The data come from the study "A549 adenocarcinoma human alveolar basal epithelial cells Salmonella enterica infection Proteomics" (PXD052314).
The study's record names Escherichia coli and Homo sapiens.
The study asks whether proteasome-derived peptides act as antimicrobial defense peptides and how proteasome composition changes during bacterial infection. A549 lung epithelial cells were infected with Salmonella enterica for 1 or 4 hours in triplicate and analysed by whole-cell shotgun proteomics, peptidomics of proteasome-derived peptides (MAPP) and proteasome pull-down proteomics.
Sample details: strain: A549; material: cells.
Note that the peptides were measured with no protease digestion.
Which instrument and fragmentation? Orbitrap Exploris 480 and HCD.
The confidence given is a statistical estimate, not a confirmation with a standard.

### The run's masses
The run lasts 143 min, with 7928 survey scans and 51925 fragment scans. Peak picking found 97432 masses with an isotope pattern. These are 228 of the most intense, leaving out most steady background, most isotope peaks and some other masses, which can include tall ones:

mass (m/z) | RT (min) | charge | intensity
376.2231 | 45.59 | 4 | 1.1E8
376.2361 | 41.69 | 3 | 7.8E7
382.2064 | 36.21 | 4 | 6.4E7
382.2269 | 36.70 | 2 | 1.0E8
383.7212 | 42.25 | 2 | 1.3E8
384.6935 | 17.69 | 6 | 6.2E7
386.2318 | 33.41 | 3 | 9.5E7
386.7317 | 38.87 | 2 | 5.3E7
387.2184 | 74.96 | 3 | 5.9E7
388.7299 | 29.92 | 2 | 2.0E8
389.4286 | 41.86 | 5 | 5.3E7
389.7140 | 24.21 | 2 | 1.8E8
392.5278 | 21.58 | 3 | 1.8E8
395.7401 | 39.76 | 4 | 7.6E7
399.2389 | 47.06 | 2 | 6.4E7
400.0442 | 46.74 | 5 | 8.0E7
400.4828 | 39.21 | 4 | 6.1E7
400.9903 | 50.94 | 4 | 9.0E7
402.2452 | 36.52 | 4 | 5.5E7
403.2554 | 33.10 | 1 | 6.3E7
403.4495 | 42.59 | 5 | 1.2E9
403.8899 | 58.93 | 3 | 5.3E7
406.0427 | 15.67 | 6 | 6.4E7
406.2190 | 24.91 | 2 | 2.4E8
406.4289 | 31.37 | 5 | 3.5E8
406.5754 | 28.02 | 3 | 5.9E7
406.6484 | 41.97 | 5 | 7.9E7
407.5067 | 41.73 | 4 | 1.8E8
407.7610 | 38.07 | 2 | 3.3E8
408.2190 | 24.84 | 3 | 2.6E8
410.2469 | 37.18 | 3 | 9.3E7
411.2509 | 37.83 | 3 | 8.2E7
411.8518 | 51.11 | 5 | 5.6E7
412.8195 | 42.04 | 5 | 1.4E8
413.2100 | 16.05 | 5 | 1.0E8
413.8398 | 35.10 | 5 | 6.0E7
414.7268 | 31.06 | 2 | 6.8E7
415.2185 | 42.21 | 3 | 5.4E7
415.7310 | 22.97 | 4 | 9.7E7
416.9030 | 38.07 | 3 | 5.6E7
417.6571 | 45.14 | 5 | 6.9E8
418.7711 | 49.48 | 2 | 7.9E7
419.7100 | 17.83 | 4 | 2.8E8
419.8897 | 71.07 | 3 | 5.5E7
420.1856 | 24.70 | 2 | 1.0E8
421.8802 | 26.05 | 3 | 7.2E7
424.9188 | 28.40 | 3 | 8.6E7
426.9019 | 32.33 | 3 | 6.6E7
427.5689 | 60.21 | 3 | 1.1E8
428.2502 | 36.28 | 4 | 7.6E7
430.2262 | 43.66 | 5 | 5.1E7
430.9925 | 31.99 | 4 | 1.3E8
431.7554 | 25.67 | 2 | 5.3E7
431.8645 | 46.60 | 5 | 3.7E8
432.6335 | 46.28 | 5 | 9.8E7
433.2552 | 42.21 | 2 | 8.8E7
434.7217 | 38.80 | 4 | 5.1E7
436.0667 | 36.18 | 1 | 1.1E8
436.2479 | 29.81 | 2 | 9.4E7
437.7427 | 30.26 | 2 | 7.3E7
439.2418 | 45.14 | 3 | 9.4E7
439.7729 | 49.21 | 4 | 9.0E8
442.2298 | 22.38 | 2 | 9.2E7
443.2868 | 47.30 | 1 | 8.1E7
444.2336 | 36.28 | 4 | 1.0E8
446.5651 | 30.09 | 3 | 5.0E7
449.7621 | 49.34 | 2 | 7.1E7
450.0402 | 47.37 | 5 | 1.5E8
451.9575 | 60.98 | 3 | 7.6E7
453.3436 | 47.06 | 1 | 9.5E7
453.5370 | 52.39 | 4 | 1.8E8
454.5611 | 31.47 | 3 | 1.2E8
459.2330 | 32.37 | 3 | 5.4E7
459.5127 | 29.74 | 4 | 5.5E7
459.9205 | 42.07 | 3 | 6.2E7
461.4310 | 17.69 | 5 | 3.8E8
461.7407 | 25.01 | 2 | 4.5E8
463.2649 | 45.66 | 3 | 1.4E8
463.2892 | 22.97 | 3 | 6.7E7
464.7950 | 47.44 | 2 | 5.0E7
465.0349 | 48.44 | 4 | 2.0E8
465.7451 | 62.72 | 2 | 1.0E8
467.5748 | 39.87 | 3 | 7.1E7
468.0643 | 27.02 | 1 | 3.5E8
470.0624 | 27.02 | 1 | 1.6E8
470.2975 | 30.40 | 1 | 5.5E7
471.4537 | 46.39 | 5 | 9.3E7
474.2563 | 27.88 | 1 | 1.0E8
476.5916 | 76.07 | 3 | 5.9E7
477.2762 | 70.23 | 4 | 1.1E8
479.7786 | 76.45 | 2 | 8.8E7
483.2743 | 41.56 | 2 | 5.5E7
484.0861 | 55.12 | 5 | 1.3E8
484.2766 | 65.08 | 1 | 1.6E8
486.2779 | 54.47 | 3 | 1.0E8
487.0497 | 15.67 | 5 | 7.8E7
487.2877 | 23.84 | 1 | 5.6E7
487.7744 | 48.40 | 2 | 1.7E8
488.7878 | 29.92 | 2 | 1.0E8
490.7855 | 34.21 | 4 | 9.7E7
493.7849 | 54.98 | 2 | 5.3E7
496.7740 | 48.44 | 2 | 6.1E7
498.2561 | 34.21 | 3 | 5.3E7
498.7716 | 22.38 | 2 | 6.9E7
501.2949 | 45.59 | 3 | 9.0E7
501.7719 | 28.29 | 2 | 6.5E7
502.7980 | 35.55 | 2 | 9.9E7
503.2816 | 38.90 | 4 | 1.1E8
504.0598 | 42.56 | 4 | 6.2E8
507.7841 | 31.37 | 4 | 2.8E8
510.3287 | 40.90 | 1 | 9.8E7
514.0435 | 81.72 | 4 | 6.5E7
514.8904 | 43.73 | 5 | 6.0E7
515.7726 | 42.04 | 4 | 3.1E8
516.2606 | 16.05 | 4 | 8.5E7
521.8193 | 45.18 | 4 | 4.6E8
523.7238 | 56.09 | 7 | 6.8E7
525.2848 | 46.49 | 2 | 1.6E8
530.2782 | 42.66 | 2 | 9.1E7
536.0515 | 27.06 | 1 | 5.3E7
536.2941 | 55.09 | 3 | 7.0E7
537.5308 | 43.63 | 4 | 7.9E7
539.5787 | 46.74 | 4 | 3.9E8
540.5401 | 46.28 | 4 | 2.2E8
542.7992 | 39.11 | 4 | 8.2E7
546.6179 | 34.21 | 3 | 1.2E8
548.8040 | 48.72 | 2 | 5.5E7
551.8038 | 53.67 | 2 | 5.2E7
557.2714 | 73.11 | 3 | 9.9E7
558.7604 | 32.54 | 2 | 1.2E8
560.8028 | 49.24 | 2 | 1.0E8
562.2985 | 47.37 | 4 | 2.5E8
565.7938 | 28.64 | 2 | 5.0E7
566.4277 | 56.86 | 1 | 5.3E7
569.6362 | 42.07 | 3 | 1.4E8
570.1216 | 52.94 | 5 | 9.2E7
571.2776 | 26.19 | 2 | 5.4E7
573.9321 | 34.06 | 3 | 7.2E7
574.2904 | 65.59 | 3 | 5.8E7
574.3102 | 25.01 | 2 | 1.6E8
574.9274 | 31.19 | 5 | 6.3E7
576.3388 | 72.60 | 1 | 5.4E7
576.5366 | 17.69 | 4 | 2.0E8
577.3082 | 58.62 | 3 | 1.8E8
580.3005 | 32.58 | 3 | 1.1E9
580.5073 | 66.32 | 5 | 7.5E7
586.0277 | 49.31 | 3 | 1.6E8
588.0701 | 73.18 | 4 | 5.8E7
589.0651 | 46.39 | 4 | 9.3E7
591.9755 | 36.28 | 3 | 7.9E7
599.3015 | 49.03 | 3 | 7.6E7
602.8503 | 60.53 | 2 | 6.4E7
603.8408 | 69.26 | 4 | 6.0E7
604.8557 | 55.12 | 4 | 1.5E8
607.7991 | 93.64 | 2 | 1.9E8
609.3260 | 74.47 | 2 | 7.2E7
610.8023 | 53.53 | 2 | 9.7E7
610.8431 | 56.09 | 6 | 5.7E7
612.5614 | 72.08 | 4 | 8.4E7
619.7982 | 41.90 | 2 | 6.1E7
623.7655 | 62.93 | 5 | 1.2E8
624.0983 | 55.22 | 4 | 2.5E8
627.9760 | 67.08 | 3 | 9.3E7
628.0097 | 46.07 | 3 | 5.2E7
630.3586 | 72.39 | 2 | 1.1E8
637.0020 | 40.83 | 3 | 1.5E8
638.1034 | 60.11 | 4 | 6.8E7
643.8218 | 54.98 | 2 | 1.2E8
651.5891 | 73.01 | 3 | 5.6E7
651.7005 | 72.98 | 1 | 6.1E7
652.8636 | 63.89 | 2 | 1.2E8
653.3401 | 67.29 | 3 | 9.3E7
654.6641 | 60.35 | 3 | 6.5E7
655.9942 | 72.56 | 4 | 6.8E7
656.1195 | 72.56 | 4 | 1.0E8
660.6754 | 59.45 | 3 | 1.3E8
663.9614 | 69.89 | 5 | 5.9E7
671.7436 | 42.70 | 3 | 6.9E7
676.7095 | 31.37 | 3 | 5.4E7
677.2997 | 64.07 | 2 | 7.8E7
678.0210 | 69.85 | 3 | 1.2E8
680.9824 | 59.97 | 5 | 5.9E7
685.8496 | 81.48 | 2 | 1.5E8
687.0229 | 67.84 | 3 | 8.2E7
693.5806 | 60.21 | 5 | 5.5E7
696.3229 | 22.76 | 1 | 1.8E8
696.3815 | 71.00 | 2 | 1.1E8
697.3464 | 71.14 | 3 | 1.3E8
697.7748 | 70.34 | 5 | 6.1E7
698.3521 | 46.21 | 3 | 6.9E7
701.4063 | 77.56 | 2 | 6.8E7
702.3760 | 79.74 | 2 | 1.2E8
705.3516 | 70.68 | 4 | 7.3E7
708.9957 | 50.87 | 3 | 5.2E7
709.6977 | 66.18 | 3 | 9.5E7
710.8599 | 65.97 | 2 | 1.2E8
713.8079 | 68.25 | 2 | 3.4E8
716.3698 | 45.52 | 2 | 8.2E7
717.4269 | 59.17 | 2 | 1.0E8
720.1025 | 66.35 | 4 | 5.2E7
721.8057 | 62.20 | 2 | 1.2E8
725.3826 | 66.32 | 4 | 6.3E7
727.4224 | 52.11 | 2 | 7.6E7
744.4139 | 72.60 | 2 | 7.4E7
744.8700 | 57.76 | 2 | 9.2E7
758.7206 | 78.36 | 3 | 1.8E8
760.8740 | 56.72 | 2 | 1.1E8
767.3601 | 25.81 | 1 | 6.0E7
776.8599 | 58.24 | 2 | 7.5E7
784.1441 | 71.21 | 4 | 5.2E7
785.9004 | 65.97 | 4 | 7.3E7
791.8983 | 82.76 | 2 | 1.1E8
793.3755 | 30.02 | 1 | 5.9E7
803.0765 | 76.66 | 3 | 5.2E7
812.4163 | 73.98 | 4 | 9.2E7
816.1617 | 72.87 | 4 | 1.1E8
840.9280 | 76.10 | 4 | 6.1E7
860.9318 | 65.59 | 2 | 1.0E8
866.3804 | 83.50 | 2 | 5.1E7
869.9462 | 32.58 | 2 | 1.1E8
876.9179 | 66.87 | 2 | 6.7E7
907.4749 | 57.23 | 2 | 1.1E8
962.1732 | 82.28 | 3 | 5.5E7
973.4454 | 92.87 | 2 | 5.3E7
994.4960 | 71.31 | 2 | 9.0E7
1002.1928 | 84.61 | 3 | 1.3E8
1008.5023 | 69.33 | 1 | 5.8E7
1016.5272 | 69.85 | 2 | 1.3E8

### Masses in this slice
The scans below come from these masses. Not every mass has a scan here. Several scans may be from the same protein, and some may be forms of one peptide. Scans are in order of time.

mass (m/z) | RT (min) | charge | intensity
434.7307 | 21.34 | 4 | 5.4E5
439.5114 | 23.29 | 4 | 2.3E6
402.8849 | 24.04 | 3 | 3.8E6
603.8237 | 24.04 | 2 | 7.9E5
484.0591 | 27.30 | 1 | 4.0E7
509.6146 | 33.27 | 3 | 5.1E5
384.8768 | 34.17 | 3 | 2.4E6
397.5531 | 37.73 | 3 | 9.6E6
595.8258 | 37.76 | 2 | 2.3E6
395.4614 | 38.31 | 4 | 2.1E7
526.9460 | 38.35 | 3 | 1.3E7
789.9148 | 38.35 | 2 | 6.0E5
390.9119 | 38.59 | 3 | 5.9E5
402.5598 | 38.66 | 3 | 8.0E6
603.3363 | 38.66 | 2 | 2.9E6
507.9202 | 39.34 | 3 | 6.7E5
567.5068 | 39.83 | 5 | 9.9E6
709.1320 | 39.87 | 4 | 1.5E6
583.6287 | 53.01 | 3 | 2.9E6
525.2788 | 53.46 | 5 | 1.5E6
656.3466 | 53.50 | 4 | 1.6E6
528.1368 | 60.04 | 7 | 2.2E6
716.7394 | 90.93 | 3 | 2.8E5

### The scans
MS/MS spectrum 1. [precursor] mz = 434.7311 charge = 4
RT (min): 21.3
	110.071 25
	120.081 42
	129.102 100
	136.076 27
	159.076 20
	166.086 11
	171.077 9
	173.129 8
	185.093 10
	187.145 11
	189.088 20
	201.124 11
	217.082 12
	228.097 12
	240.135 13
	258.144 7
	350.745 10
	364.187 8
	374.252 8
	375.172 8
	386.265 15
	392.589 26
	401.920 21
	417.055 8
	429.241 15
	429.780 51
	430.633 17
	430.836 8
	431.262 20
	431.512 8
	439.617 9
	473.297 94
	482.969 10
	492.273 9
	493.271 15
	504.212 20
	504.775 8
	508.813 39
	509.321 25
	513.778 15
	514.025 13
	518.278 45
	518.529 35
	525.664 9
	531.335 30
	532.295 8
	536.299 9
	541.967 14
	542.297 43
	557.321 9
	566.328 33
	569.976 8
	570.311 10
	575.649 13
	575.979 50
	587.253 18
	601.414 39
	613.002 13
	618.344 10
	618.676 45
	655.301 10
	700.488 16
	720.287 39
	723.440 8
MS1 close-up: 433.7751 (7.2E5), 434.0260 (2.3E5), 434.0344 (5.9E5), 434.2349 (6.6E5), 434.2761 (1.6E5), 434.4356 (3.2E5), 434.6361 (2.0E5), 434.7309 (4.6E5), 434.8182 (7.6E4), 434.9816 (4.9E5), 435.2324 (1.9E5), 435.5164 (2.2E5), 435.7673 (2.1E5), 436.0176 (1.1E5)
Interpretation: KMDETDASSAVKVKRA - 99%
Source protein: TAR DNA-binding protein 43 (TARDBP, Q13148)
Peak labels: internal SAV-H2O at 240.135, internal SAV at 258.144, y6^2 at 350.745, y3 at 374.252, b3 at 375.172, y7^2 at 386.265, y8^2 at 429.780, y9^2 at 473.297, b4 at 504.212, y10^2 at 508.813, y11-H2O^2 at 557.321, y11^2 at 566.328, b5-H2O at 587.253, y5 at 601.414, y6 at 700.488, b6 at 720.287

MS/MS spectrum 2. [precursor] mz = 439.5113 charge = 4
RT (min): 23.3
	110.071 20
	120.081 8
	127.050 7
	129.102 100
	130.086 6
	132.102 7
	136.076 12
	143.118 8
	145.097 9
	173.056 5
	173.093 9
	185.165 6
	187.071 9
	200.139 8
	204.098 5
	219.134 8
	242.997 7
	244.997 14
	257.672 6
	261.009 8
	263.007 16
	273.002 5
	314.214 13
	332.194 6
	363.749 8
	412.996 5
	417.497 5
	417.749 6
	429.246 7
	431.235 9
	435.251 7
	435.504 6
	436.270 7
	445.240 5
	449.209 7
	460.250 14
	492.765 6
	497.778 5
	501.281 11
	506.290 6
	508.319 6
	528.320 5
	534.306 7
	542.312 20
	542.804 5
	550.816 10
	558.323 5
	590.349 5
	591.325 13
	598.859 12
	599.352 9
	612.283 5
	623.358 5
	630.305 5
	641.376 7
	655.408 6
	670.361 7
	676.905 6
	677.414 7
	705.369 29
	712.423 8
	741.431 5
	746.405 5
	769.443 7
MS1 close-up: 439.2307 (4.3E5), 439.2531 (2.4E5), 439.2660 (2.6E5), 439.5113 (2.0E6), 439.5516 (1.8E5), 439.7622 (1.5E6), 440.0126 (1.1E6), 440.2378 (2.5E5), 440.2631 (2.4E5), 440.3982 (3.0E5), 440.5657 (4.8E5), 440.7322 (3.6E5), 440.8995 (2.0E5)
Interpretation: GDKKLLVQRASVGAKNA - 99%
Source protein: Splicing factor U2AF 65 kDa subunit (U2AF2, P26368)
Peak labels: b2 at 173.056, y2-NH3 at 187.071, y2 at 204.098, y3 at 332.194, b4 at 429.246, parent-NH3^4 at 435.251, parent-NH3^4 M+1 at 435.504, y5 at 460.250, y10-NH3^2 at 492.765, y10^2 at 501.281, y11^2 at 550.816, b11-NH3^2 at 590.349, b11^2 at 598.859, b6 at 655.408, b13^2 at 676.905, b14^2 at 712.423

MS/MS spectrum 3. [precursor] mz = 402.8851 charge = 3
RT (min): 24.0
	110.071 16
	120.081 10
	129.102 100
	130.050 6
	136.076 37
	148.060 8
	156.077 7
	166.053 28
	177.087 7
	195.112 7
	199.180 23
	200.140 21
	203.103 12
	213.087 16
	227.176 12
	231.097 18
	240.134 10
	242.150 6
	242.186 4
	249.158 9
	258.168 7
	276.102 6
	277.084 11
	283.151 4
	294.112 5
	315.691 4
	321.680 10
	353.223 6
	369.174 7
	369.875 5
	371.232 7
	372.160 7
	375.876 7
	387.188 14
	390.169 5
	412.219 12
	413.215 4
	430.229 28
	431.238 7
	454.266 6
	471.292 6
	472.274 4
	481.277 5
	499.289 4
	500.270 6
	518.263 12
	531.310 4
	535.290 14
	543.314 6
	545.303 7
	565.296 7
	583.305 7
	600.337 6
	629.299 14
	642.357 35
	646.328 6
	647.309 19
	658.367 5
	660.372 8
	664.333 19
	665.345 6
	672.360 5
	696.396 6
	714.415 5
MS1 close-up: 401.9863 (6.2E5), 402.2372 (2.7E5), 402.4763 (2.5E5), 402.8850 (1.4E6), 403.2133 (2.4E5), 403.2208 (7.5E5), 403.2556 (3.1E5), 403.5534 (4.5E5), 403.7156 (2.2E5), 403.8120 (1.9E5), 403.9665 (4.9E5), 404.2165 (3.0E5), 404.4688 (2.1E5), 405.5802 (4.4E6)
Interpretation: AKTEIEKLQM[+15.9949] - 99%
Source protein: Proteasome subunit alpha type-3 (PSMA3, P25788)
Peak labels: y1 at 166.053, b2 at 200.140, y2-H2O at 276.102, y2-NH3 at 277.084, y2 at 294.112, y3-NH3 at 390.169, b4-H2O at 412.219, b4 at 430.229, y4-CH4SO at 471.292, internal KTEI at 472.274, internal EKLQ at 499.289, internal EIEK at 500.270, y4-NH3 at 518.263, y4 at 535.290, b5 at 543.314, y5-CH4SO at 600.337, y5-H2O at 646.328, y5-NH3 at 647.309, y5 at 664.333, b6 at 672.360

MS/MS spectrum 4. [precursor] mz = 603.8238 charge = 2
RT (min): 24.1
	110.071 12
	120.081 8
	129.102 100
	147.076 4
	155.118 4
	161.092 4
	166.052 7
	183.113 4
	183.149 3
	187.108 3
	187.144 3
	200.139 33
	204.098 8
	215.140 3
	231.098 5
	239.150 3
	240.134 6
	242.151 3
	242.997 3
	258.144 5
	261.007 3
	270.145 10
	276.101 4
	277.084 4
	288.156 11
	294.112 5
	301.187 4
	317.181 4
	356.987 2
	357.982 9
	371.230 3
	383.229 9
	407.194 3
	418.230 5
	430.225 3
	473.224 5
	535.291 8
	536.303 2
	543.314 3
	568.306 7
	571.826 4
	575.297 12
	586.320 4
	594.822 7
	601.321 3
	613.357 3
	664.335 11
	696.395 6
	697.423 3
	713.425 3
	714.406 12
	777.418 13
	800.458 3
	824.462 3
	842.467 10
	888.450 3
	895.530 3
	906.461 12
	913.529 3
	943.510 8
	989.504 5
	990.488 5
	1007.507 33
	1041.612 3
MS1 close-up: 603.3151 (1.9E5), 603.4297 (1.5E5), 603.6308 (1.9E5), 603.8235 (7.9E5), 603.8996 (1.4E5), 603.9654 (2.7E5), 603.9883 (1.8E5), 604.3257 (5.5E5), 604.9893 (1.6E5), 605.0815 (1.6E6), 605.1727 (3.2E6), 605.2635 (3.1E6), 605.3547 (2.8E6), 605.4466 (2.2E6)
Same neutral mass as scan 3, at another charge and at about the same time. Shared peaks include that scan's b2, b5, y1, y2, y4 and y5.
Interpretation: AKTEIEKLQM[+15.9949] - 99%
Source protein: Proteasome subunit alpha type-3 (PSMA3, P25788)
Peak labels: y1 at 166.052, b2-NH3 at 183.113, b2 at 200.139, y2-H2O at 276.101, y2-NH3 at 277.084, y2 at 294.112, b3 at 301.187, internal IEK at 371.230, y3 at 407.194, internal TEIE at 473.224, y4 at 535.291, y9-CH4SO^2 at 536.303, b5 at 543.314, y9^2 at 568.306, parent-CH4SO^2 at 571.826, parent-H2O^2 at 594.822, y5 at 664.335, y6-CH4SO at 713.425, y6 at 777.418, b7 at 800.458, y7-CH4SO at 842.467, y7-H2O at 888.450, b8-H2O at 895.530, y7 at 906.461, b8 at 913.529, y8-CH4SO at 943.510, y8-H2O at 989.504, y8-NH3 at 990.488, y8 at 1007.507

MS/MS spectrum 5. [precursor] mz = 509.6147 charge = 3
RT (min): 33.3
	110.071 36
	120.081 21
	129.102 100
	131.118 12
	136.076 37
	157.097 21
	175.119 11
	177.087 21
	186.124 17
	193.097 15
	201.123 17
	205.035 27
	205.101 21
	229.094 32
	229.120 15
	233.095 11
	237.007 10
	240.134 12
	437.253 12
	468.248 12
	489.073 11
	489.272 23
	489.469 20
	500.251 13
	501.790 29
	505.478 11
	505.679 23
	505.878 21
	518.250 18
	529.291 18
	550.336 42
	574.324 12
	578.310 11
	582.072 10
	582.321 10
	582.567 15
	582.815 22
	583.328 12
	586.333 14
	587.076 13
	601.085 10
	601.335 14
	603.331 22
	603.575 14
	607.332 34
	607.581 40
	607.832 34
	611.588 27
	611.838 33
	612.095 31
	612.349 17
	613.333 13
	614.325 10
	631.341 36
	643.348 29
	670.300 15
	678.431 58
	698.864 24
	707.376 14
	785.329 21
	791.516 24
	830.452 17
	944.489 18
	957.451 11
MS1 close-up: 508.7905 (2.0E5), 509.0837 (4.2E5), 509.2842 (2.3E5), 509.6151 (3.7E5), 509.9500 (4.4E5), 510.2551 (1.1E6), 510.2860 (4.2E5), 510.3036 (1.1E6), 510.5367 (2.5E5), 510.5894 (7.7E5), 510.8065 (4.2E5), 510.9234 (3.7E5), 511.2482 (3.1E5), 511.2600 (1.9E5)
Interpretation: IQDILNGGPSKRQT - 80%
Source protein: Uridine-cytidine kinase 2 (UCK2, Q9BZX2), if the peptide is right
Peak labels: y10^2 at 529.291, y5-H2O at 601.335, y12^2 at 643.348, y13-NH3^2 at 698.864, y13^2 at 707.376, y8 at 830.452, y9 at 944.489

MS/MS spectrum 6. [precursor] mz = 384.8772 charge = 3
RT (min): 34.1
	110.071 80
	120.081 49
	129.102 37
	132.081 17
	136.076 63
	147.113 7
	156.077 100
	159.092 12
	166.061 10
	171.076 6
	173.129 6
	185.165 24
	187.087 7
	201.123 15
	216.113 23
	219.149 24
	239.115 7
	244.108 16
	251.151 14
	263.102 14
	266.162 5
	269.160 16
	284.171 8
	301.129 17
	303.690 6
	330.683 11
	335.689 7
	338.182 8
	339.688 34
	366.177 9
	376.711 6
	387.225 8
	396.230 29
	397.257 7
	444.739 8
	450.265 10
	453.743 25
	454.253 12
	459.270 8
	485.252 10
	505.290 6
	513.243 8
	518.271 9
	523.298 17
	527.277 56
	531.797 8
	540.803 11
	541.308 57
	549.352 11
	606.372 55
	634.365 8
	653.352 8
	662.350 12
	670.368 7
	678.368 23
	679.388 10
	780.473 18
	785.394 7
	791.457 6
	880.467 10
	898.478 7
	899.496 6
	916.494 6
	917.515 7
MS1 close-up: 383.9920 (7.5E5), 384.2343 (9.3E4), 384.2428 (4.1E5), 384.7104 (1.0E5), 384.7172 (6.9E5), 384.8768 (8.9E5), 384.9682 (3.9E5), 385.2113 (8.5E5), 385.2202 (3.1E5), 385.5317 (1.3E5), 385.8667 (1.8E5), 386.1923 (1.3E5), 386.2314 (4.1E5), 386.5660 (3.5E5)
Interpretation: VFDLHSGKLH - 99%
Source protein: Endoplasmic reticulum resident protein 44 (ERP44, Q9BS26)
Peak labels: imm. H at 110.071, imm. F at 120.081, y1 at 156.077, a2 at 219.149, y2-H2O at 251.151, internal FD at 263.102, y2 at 269.160, y6-H2O^2 at 330.683, internal LHS at 338.182, y6^2 at 339.688, internal DLH at 366.177, y7-H2O^2 at 387.225, y7^2 at 396.230, y3 at 397.257, y8-H2O^2 at 444.739, y8^2 at 453.743, internal FDLH at 513.243, y9-H2O^2 at 518.271, y5-H2O at 523.298, y9^2 at 527.277, y5 at 541.308, y6 at 678.368, y7 at 791.457

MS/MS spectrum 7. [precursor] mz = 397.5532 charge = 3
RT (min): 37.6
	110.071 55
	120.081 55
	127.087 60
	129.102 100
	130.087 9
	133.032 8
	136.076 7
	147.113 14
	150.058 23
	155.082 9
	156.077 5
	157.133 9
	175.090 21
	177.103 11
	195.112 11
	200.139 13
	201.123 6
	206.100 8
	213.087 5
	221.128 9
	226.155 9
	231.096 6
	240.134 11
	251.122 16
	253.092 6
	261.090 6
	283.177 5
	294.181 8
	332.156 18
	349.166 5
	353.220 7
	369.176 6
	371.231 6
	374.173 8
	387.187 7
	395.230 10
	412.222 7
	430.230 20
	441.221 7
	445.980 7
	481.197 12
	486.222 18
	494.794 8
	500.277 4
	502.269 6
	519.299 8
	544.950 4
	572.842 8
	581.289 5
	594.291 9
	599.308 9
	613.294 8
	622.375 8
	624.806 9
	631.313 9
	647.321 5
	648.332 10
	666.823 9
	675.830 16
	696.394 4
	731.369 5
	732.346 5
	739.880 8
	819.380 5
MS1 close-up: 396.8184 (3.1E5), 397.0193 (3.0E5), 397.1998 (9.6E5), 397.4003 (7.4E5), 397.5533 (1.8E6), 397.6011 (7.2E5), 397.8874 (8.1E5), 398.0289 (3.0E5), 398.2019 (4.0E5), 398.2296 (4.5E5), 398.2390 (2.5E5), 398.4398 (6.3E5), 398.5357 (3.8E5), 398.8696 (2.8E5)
Compared with scan 4, the neutral mass is about 16.00 Da lighter. The peaks in common include scan 4's b2. Shifted by that mass: scan 4's y1 to 150.058, y4 to 519.299, y5 to 648.332.
Interpretation: AKTEIEKLQM - 90%
Source protein: Proteasome subunit alpha type-3 (PSMA3, P25788)
Peak labels: y1 at 150.058, b2 at 200.139, y2-NH3 at 261.090, b3-H2O at 283.177, y3-NH3 at 374.173, b4-H2O at 412.222, b4 at 430.230, y4-NH3 at 502.269, y4 at 519.299, y5-NH3 at 631.313, y5 at 648.332

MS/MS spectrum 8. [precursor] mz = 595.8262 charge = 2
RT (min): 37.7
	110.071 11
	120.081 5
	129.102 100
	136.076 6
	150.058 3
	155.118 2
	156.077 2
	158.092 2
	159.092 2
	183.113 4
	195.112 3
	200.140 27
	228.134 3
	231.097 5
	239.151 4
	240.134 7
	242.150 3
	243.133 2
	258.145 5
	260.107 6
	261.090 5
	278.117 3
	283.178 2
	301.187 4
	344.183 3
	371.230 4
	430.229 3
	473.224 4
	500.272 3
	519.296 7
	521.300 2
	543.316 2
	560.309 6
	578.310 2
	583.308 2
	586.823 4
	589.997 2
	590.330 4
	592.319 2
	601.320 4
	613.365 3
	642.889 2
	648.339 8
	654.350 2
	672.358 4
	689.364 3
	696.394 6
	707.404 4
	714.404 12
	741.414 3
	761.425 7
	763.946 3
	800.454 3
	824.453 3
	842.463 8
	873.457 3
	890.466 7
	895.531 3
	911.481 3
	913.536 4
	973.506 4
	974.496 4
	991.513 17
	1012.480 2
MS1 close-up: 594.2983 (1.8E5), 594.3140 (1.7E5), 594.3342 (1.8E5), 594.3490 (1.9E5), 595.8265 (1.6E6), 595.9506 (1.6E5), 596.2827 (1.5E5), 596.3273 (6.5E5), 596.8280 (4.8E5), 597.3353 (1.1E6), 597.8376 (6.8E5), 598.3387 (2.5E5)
The same neutral mass as scan 7, in a different charge state and at about the same time. The peaks in common include that scan's b2, b4, y1, y4 and y5.
Interpretation: AKTEIEKLQM - 99%
Source protein: Proteasome subunit alpha type-3 (PSMA3, P25788)
Peak labels: y1 at 150.058, b2-NH3 at 183.113, b2 at 200.140, y2-H2O at 260.107, y2-NH3 at 261.090, y2 at 278.117, b3-H2O at 283.178, b3 at 301.187, internal TEI at 344.183, internal IEK at 371.230, b4 at 430.229, internal TEIE at 473.224, internal EIEK at 500.272, y4 at 519.296, b9^2 at 521.300, b5 at 543.316, y9^2 at 560.309, parent-H2O^2 at 586.823, y5 at 648.339, b6-H2O at 654.350, b6 at 672.358, y6 at 761.425, b7 at 800.454, y7 at 890.466, b8-H2O at 895.531, b8 at 913.536, y8-H2O at 973.506, y8 at 991.513

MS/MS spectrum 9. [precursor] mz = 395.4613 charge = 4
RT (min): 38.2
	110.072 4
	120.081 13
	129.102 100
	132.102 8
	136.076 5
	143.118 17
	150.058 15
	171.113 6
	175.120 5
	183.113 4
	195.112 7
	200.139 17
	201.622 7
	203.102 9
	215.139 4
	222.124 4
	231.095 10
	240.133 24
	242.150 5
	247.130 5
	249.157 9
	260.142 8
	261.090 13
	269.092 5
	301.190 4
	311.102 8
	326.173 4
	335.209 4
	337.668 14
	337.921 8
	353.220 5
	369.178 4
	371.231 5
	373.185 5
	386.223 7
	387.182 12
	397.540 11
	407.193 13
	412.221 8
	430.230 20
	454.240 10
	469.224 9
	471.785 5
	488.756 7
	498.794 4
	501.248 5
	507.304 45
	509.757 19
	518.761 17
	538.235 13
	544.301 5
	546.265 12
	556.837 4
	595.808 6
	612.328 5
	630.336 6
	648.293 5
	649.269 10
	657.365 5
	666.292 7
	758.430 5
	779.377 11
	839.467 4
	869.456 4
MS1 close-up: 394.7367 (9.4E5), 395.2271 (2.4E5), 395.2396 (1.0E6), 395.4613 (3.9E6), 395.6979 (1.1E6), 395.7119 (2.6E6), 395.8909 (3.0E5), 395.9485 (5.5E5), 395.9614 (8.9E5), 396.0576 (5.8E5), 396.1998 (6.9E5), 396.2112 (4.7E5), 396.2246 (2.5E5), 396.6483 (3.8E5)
Against scan 8, this peptide measures about 388.18 Da heavier. Recurring here: that scan's b2, b3, b4 and y1. Moved by the same mass: that scan's y2 to 666.292 (y5 here).
Interpretation: AKTEIEKLQMKEM - 99%
Source protein: Proteasome subunit alpha type-3 (PSMA3, P25788)
Peak labels: y1 at 150.058, b2-NH3 at 183.113, b2 at 200.139, y2-H2O at 261.090, b3 at 301.190, internal IEK-H2O at 353.220, internal IEK at 371.231, y3 at 407.193, b4-H2O at 412.221, b4 at 430.230, y7^2 at 454.240, y8-H2O^2 at 509.757, y8^2 at 518.761, y4 at 538.235, y5-NH3 at 649.269, y5 at 666.292, y6 at 779.377

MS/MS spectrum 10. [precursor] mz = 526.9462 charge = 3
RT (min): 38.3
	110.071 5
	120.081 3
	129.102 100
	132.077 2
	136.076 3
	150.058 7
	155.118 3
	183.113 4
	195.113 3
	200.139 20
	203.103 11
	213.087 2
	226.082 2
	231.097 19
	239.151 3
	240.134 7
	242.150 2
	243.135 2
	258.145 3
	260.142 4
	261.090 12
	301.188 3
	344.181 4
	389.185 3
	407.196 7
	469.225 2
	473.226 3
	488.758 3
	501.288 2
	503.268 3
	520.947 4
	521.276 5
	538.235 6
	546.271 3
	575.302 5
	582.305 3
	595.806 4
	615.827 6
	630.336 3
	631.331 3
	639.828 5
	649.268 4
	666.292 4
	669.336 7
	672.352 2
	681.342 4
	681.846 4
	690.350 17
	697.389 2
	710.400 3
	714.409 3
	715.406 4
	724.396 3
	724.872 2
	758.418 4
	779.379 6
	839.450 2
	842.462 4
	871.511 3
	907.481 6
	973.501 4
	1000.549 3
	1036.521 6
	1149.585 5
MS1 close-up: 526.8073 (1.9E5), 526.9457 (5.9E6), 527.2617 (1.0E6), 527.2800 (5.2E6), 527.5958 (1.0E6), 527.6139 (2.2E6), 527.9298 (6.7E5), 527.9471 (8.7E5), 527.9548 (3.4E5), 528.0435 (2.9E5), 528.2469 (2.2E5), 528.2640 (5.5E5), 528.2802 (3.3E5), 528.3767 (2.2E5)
The same neutral mass as scan 9, in a different charge state and at about the same time. The peaks in common include scan 9's b2, b3, y1, y3, y4, y5 and y6.
Interpretation: AKTEIEKLQMKEM - 99%
Source protein: Proteasome subunit alpha type-3 (PSMA3, P25788)
Peak labels: y1 at 150.058, b2-NH3 at 183.113, b2 at 200.139, y2-H2O at 261.090, b3 at 301.188, internal TEI at 344.181, y3-H2O at 389.185, y3 at 407.196, internal TEIE at 473.226, internal KLQM at 501.288, y12^3 at 503.268, parent-H2O^3 at 520.947, parent-NH3^3 at 521.276, y4 at 538.235, y9^2 at 575.302, y10^2 at 639.828, y5-NH3 at 649.268, y5 at 666.292, b6 at 672.352, y11-H2O^2 at 681.342, y11-NH3^2 at 681.846, y11^2 at 690.350, y6 at 779.379, y7 at 907.481, y8 at 1036.521, y9 at 1149.585

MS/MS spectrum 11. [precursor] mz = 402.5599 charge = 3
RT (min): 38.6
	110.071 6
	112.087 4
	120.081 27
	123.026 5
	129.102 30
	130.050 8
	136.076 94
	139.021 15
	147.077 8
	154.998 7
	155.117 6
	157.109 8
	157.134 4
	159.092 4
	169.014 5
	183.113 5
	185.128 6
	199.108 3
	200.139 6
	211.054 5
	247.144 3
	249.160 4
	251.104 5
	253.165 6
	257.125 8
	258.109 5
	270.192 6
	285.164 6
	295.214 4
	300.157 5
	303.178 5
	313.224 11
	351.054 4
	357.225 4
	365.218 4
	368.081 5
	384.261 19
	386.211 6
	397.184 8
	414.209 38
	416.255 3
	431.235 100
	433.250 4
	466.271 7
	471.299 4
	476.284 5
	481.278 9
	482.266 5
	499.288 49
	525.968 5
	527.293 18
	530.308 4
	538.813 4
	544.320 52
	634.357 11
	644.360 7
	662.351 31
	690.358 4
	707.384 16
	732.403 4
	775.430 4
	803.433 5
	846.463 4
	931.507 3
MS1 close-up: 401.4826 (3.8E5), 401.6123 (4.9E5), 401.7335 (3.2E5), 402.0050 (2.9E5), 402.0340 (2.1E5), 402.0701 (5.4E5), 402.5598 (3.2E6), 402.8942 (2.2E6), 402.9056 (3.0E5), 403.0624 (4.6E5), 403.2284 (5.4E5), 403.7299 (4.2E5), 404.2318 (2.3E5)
Interpretation: KALADYIRQQ - 99%
Source protein: Endoplasmic reticulum resident protein 44 (ERP44, Q9BS26)
Peak labels: imm. R-NH3 at 112.087, y1-NH3 at 130.050, imm. Y at 136.076, y1 at 147.077, internal AL-CO at 157.134, b2-NH3 at 183.113, internal AL at 185.128, b2 at 200.139, y2-H2O at 257.125, y2-NH3 at 258.109, internal IR at 270.192, internal RQ at 285.164, b3-H2O at 295.214, internal LAD at 300.157, b3 at 313.224, b4 at 384.261, y3-NH3 at 414.209, y3 at 431.235, b8^2 at 466.271, b5-H2O at 481.278, b5-NH3 at 482.266, b5 at 499.288, y4-NH3 at 527.293, b9^2 at 530.308, y4 at 544.320, a6 at 634.357, b6 at 662.351, y5-NH3 at 690.358, y5 at 707.384, b7 at 775.430

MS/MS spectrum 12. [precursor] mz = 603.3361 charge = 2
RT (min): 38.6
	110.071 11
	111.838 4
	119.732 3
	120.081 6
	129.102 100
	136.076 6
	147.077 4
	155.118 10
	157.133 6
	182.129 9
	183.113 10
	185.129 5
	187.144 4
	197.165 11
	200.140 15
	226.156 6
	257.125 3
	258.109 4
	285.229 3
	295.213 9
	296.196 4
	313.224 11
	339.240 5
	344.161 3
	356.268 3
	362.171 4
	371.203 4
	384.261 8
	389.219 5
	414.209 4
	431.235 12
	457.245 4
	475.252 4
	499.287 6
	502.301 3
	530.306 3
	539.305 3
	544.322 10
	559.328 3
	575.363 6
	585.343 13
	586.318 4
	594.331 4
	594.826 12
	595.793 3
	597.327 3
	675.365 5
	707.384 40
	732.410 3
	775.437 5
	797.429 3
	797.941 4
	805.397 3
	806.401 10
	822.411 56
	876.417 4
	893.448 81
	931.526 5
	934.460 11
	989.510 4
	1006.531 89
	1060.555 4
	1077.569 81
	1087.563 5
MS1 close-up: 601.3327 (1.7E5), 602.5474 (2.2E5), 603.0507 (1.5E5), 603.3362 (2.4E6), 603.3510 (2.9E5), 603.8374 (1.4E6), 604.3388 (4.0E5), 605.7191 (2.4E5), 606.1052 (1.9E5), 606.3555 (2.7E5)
Same neutral mass as scan 11, at another charge and at about the same time. Recurring here: that scan's b4, b5, b7, b9^2, y1, y3, y4 and y5.
Interpretation: KALADYIRQQ - 99%
Source protein: Endoplasmic reticulum resident protein 44 (ERP44, Q9BS26)
Peak labels: imm. Y at 136.076, y1 at 147.077, internal AL-CO at 157.133, b2-H2O at 182.129, b2-NH3 at 183.113, internal AL at 185.129, b2 at 200.140, y2-H2O at 257.125, y2-NH3 at 258.109, a3 at 285.229, b3-H2O at 295.213, b3-NH3 at 296.196, b3 at 313.224, a4 at 356.268, b4 at 384.261, y3-NH3 at 414.209, y3 at 431.235, b5 at 499.287, b9^2 at 530.306, y4 at 544.322, parent-H2O^2 at 594.331, parent-NH3^2 at 594.826, y5 at 707.384, b7 at 775.437, y6 at 822.411, y7-NH3 at 876.417, y7 at 893.448, y8-NH3 at 989.510, y8 at 1006.531, y9 at 1077.569

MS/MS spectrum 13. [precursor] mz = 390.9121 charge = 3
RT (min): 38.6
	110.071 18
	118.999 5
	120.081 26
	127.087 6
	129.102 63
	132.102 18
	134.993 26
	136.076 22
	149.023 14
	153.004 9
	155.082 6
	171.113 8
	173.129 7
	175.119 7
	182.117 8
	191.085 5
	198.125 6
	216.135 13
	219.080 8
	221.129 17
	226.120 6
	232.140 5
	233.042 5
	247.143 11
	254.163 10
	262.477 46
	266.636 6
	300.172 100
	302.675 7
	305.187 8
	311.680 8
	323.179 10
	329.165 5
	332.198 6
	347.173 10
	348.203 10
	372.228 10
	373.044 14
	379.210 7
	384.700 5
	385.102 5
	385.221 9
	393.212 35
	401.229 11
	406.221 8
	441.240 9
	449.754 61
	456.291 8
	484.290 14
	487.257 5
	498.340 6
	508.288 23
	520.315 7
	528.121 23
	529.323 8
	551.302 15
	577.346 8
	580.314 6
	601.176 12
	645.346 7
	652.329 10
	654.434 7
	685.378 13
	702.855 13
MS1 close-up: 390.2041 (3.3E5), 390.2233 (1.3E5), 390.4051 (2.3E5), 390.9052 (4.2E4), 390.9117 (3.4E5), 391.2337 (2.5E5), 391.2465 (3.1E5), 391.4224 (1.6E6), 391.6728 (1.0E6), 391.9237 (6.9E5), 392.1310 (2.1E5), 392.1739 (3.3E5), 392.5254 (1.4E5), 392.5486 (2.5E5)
Interpretation: RDIVKEVAKI - 85%
Source protein: Proteasome subunit alpha type-3 (PSMA3, P25788)
Peak labels: y1 at 132.102, b3 at 385.221, a4 at 456.291, b4 at 484.290, b9^2 at 520.315

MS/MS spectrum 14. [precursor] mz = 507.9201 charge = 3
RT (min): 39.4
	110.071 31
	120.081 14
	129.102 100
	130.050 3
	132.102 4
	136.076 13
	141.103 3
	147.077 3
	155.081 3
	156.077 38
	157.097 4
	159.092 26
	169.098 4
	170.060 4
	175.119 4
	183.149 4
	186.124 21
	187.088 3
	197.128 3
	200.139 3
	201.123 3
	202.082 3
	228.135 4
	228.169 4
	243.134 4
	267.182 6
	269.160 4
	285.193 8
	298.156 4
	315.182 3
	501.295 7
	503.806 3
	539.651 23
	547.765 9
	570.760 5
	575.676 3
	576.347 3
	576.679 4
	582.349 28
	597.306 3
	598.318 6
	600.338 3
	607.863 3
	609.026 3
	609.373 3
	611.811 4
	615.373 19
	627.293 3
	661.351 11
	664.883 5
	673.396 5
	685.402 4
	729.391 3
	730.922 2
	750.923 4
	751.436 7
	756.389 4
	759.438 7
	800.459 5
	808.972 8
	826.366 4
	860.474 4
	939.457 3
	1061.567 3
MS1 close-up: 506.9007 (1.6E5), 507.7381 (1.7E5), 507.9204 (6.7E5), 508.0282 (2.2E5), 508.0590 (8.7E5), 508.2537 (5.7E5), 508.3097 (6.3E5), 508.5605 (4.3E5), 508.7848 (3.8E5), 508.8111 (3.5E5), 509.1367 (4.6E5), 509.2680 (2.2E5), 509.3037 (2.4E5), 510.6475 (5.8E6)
Interpretation: [+42.0106]-AWKSGGASHSELIH - 90%
Source protein: Protein-L-isoaspartate(D-aspartate) O-methyltransferase (PCMT1, P22061)
Peak labels: imm. H at 110.071, y1 at 156.077, imm. W at 159.092, internal SGG at 202.082, y2 at 269.160, y11^2 at 547.765, b11^2 at 570.760, y5 at 598.318, y12^2 at 611.811, b12^2 at 627.293

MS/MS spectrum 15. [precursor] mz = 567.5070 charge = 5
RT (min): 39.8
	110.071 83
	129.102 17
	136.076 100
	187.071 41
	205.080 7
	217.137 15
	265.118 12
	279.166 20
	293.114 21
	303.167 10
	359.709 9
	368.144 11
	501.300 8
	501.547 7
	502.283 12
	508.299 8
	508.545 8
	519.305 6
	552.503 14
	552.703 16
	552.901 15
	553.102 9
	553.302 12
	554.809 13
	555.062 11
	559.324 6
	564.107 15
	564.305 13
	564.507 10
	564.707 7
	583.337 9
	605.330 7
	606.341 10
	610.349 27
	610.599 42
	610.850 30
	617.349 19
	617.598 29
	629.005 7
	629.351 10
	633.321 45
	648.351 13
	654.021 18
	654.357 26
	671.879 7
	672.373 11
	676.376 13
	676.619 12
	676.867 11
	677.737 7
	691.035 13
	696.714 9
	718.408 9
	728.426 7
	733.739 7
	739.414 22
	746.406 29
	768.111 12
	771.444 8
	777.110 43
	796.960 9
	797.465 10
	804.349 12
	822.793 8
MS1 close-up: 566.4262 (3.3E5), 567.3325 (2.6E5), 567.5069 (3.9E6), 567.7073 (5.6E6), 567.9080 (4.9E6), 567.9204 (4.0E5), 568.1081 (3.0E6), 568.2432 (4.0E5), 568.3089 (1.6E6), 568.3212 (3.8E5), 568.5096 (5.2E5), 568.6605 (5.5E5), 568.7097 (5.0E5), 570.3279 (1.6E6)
Interpretation: MIRTMLQGKLHRVKVTHADLHYEG - 90%
Source protein: Aspartate 1-decarboxylase (panD, P0A792, Escherichia coli)
Peak labels: imm. H at 110.071, imm. Y at 136.076, y2-H2O at 187.071, y2 at 205.080, a2 at 217.137, internal YE-CO at 265.118, internal YE at 293.114, y3 at 368.144, b4 at 502.283, parent-NH3^5 at 564.107, parent-NH3^5 M+1 at 564.305, parent-NH3^5 M+2 at 564.507, parent-NH3^5 M+3 at 564.707, a5 at 605.330, b5 at 633.321, y17^3 at 654.021, y17^3 M+1 at 654.357, y18^3 at 696.714, a6 at 718.408, b19^3 at 739.414, b6 at 746.406, b20^3 at 777.110, y7 at 804.349, b21^3 at 822.793

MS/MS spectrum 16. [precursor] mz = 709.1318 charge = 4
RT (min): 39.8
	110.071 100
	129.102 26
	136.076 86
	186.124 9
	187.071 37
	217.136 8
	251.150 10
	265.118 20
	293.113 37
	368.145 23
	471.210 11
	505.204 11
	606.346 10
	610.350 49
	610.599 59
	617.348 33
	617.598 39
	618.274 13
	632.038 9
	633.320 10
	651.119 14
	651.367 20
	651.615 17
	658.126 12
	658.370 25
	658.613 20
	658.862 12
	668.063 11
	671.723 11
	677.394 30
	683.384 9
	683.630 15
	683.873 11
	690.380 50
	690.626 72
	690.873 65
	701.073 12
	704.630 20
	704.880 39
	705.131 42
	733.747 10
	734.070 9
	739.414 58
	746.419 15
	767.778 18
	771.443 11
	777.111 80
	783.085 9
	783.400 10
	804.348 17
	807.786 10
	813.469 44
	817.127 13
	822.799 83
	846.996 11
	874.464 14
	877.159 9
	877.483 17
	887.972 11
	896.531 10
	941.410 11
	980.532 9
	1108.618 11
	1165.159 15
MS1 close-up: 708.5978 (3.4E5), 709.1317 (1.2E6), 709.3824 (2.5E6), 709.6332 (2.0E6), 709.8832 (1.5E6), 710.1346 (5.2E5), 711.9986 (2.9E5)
Same neutral mass as scan 15, at another charge and at about the same time. Shared peaks include that scan's b5, b19^3, b20^3, b21^3, y3 and y7.
Interpretation: MIRTMLQGKLHRVKVTHADLHYEG - 99%
Source protein: Aspartate 1-decarboxylase (panD, P0A792, Escherichia coli)
Peak labels: imm. H at 110.071, imm. Y at 136.076, internal GK at 186.124, y2-H2O at 187.071, a2 at 217.136, internal LH at 251.150, internal YE-CO at 265.118, internal YE at 293.113, y3 at 368.145, y8^2 at 471.210, y4 at 505.204, b5 at 633.320, b17^3 at 677.394, b18^3 at 701.073, parent-H2O^4 at 704.630, parent-NH3^4 at 704.880, parent-NH3^4 M+1 at 705.131, b19^3 at 739.414, b20^3 at 777.111, y7 at 804.348, b21^3 at 822.799, b14^2 at 846.996, b7 at 874.464, b22^3 at 877.159, y15^2 at 887.972, b15^2 at 896.531, y8 at 941.410, y17^2 at 980.532, b19^2 at 1108.618, b20^2 at 1165.159

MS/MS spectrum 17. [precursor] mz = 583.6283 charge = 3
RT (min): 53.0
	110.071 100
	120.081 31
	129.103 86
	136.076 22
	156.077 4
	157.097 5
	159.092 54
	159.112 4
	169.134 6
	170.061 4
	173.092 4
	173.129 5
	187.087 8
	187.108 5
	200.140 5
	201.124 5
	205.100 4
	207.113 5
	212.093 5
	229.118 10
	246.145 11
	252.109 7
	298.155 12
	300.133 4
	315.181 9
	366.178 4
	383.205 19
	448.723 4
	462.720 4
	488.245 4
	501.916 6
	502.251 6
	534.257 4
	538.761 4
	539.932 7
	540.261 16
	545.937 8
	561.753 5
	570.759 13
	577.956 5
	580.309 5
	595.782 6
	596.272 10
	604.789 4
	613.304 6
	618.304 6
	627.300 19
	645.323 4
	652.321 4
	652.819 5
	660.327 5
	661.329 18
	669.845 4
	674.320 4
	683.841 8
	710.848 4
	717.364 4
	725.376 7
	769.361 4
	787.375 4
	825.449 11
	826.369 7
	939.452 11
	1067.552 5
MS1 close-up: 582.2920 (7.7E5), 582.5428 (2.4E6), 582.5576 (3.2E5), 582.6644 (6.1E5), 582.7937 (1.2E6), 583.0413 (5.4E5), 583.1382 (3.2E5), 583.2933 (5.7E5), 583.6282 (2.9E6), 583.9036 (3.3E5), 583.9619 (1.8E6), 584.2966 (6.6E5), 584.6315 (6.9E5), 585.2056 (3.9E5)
Against scan 14, the neutral mass is about 227.12 Da heavier. Recurring here: scan 14's b11^2 and b12^2. Moved by the same mass, divided by the ion's charge: that scan's y1 to 383.205 (y3 here), y5 to 825.449 (y7 here), y11^2 to 661.329 (y13^2 here), y12^2 to 725.376 (y14^2 here).
Interpretation: [+42.0106]-AWKSGGASHSELIHNL - 99%
Source protein: Protein-L-isoaspartate(D-aspartate) O-methyltransferase (PCMT1, P22061)
Peak labels: imm. H at 110.071, imm. W at 159.092, y2-NH3 at 229.118, y2 at 246.145, internal HN at 252.109, b2 at 300.133, internal WK at 315.181, y3-NH3 at 366.178, y3 at 383.205, b9^2 at 462.720, b11-H2O^2 at 561.753, b11^2 at 570.759, parent-NH3^3 at 577.956, b12^2 at 627.300, y13-H2O^2 at 652.321, y13-NH3^2 at 652.819, y13^2 at 661.329, b13^2 at 683.841, y14^2 at 725.376, b8-H2O at 769.361, b8 at 787.375, y7 at 825.449

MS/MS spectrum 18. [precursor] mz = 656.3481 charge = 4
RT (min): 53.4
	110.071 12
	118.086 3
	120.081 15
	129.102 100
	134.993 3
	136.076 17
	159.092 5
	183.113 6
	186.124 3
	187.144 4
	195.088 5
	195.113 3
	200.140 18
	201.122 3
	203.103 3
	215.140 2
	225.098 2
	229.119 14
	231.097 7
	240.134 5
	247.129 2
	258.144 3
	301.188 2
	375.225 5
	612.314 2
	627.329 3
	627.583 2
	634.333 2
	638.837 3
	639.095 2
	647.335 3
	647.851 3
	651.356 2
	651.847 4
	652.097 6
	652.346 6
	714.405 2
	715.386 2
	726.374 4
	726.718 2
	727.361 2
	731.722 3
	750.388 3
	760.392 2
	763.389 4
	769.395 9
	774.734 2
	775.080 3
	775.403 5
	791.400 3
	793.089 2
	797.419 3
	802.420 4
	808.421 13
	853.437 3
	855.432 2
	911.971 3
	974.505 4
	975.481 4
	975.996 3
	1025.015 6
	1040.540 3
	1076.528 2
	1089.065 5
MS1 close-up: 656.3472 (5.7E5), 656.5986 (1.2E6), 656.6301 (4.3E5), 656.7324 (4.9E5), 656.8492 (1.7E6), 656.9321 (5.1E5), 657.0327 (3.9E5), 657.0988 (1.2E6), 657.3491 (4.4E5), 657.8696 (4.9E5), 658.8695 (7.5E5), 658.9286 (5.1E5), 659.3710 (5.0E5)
Compared with scan 9, the neutral mass is about 1043.55 Da heavier. Shared peaks include that scan's b2 and b3. Shifted by that mass, divided by the ion's charge: scan 9's y8^2 to 1040.540 (y17^2 here).
Interpretation: AKTEIEKLQMKEMTCRDIVKEV - 99%
Source protein: Proteasome subunit alpha type-3 (PSMA3, P25788)
Peak labels: y1 at 118.086, b2-NH3 at 183.113, b2 at 200.140, y2-H2O at 229.119, y2 at 247.129, b3 at 301.188, y3 at 375.225, parent-H2O^4 at 651.847, parent-NH3^4 at 652.097, parent-NH3^4 M+1 at 652.346, b12^2 at 715.386, y18^3 at 731.722, y19^3 at 774.734, y13^2 at 791.400, y20^3 at 808.421, y14^2 at 855.432, y15^2 at 911.971, y17^2 at 1040.540

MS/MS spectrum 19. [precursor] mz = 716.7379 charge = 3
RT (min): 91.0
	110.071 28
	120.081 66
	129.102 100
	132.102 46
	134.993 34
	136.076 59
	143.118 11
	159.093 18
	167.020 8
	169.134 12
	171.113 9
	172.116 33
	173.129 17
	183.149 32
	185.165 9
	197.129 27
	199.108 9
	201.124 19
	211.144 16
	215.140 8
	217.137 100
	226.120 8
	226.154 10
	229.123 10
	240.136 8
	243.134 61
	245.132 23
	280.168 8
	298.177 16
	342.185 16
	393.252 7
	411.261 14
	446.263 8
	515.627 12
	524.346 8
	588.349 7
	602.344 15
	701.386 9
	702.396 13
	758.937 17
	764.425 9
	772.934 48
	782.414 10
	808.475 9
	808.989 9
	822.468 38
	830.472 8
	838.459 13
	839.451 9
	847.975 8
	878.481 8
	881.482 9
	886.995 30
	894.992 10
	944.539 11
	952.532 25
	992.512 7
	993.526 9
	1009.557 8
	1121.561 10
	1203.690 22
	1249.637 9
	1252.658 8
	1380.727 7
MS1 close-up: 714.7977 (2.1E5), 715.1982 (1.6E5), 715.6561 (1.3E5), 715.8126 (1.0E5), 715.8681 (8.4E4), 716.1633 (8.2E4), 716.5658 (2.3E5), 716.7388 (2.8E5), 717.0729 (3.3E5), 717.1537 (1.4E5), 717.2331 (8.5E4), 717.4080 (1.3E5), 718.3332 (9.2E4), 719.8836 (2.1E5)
Interpretation: MLPLSLLKTAQNHPMLVEL - 99%
Source protein: U6 snRNA-associated Sm-like protein LSm4 (LSM4, Q9Y4Z0)
Peak labels: imm. H at 110.071, y1 at 132.102, a2 at 217.137, y2-H2O at 243.134, b2 at 245.132, internal PLS-H2O at 280.168, internal PLS at 298.177, b3 at 342.185, internal LPLS at 411.261, internal PLSLL at 524.346, y6 at 701.386, b14-NH3^2 at 764.425, b14^2 at 772.934, y7 at 838.459, b16^2 at 894.992, b17^2 at 944.539, y17^2 at 952.532, y11 at 1252.658, y12 at 1380.727

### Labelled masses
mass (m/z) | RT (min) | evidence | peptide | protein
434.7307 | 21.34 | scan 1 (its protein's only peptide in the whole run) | KMDETDASSAVKVKRA | TARDBP (rests on one peptide)
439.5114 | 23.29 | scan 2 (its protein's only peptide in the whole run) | GDKKLLVQRASVGAKNA | U2AF2 (rests on one peptide)
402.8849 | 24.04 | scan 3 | AKTEIEKLQM[+15.9949] | PSMA3
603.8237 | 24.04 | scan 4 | AKTEIEKLQM[+15.9949] | PSMA3
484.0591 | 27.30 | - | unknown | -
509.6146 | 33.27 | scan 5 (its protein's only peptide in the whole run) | IQDILNGGPSKRQT (uncertain) | UCK2, if the peptide is right (rests on one peptide)
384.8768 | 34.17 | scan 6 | VFDLHSGKLH | ERP44
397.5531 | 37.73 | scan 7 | AKTEIEKLQM | PSMA3
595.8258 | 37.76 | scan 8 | AKTEIEKLQM | PSMA3
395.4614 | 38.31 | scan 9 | AKTEIEKLQMKEM | PSMA3
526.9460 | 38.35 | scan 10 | AKTEIEKLQMKEM | PSMA3
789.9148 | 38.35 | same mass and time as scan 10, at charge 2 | AKTEIEKLQMKEM | PSMA3
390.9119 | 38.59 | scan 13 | RDIVKEVAKI | PSMA3
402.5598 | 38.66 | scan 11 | KALADYIRQQ | ERP44
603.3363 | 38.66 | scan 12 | KALADYIRQQ | ERP44
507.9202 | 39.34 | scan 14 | [+42.0106]-AWKSGGASHSELIH | PCMT1
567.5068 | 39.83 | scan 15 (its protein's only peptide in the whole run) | MIRTMLQGKLHRVKVTHADLHYEG | panD (rests on one peptide)
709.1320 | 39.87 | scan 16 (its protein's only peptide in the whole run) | MIRTMLQGKLHRVKVTHADLHYEG | panD (rests on one peptide)
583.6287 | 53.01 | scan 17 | [+42.0106]-AWKSGGASHSELIHNL | PCMT1
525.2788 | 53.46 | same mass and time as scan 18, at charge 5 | AKTEIEKLQMKEMTCRDIVKEV | PSMA3
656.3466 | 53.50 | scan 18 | AKTEIEKLQMKEMTCRDIVKEV | PSMA3
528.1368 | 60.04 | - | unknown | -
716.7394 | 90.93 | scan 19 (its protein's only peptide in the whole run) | MLPLSLLKTAQNHPMLVEL | LSM4 (rests on one peptide)

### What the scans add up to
- Scans 3, 4, 7, 8, 9, 10, 13 and 18: 4 peptides of Proteasome subunit alpha type-3 (PSMA3, P25788). These scans cover residues 173-197 of its 255 residues.
- Scans 6, 11 and 12: 2 peptides of Endoplasmic reticulum resident protein 44 (ERP44, Q9BS26). These scans cover residues 130-139 and 348-357 of its 406 residues.
- Scans 14 and 17: 2 peptides of Protein-L-isoaspartate(D-aspartate) O-methyltransferase (PCMT1, P22061). These scans cover residues 2-17 of its 227 residues.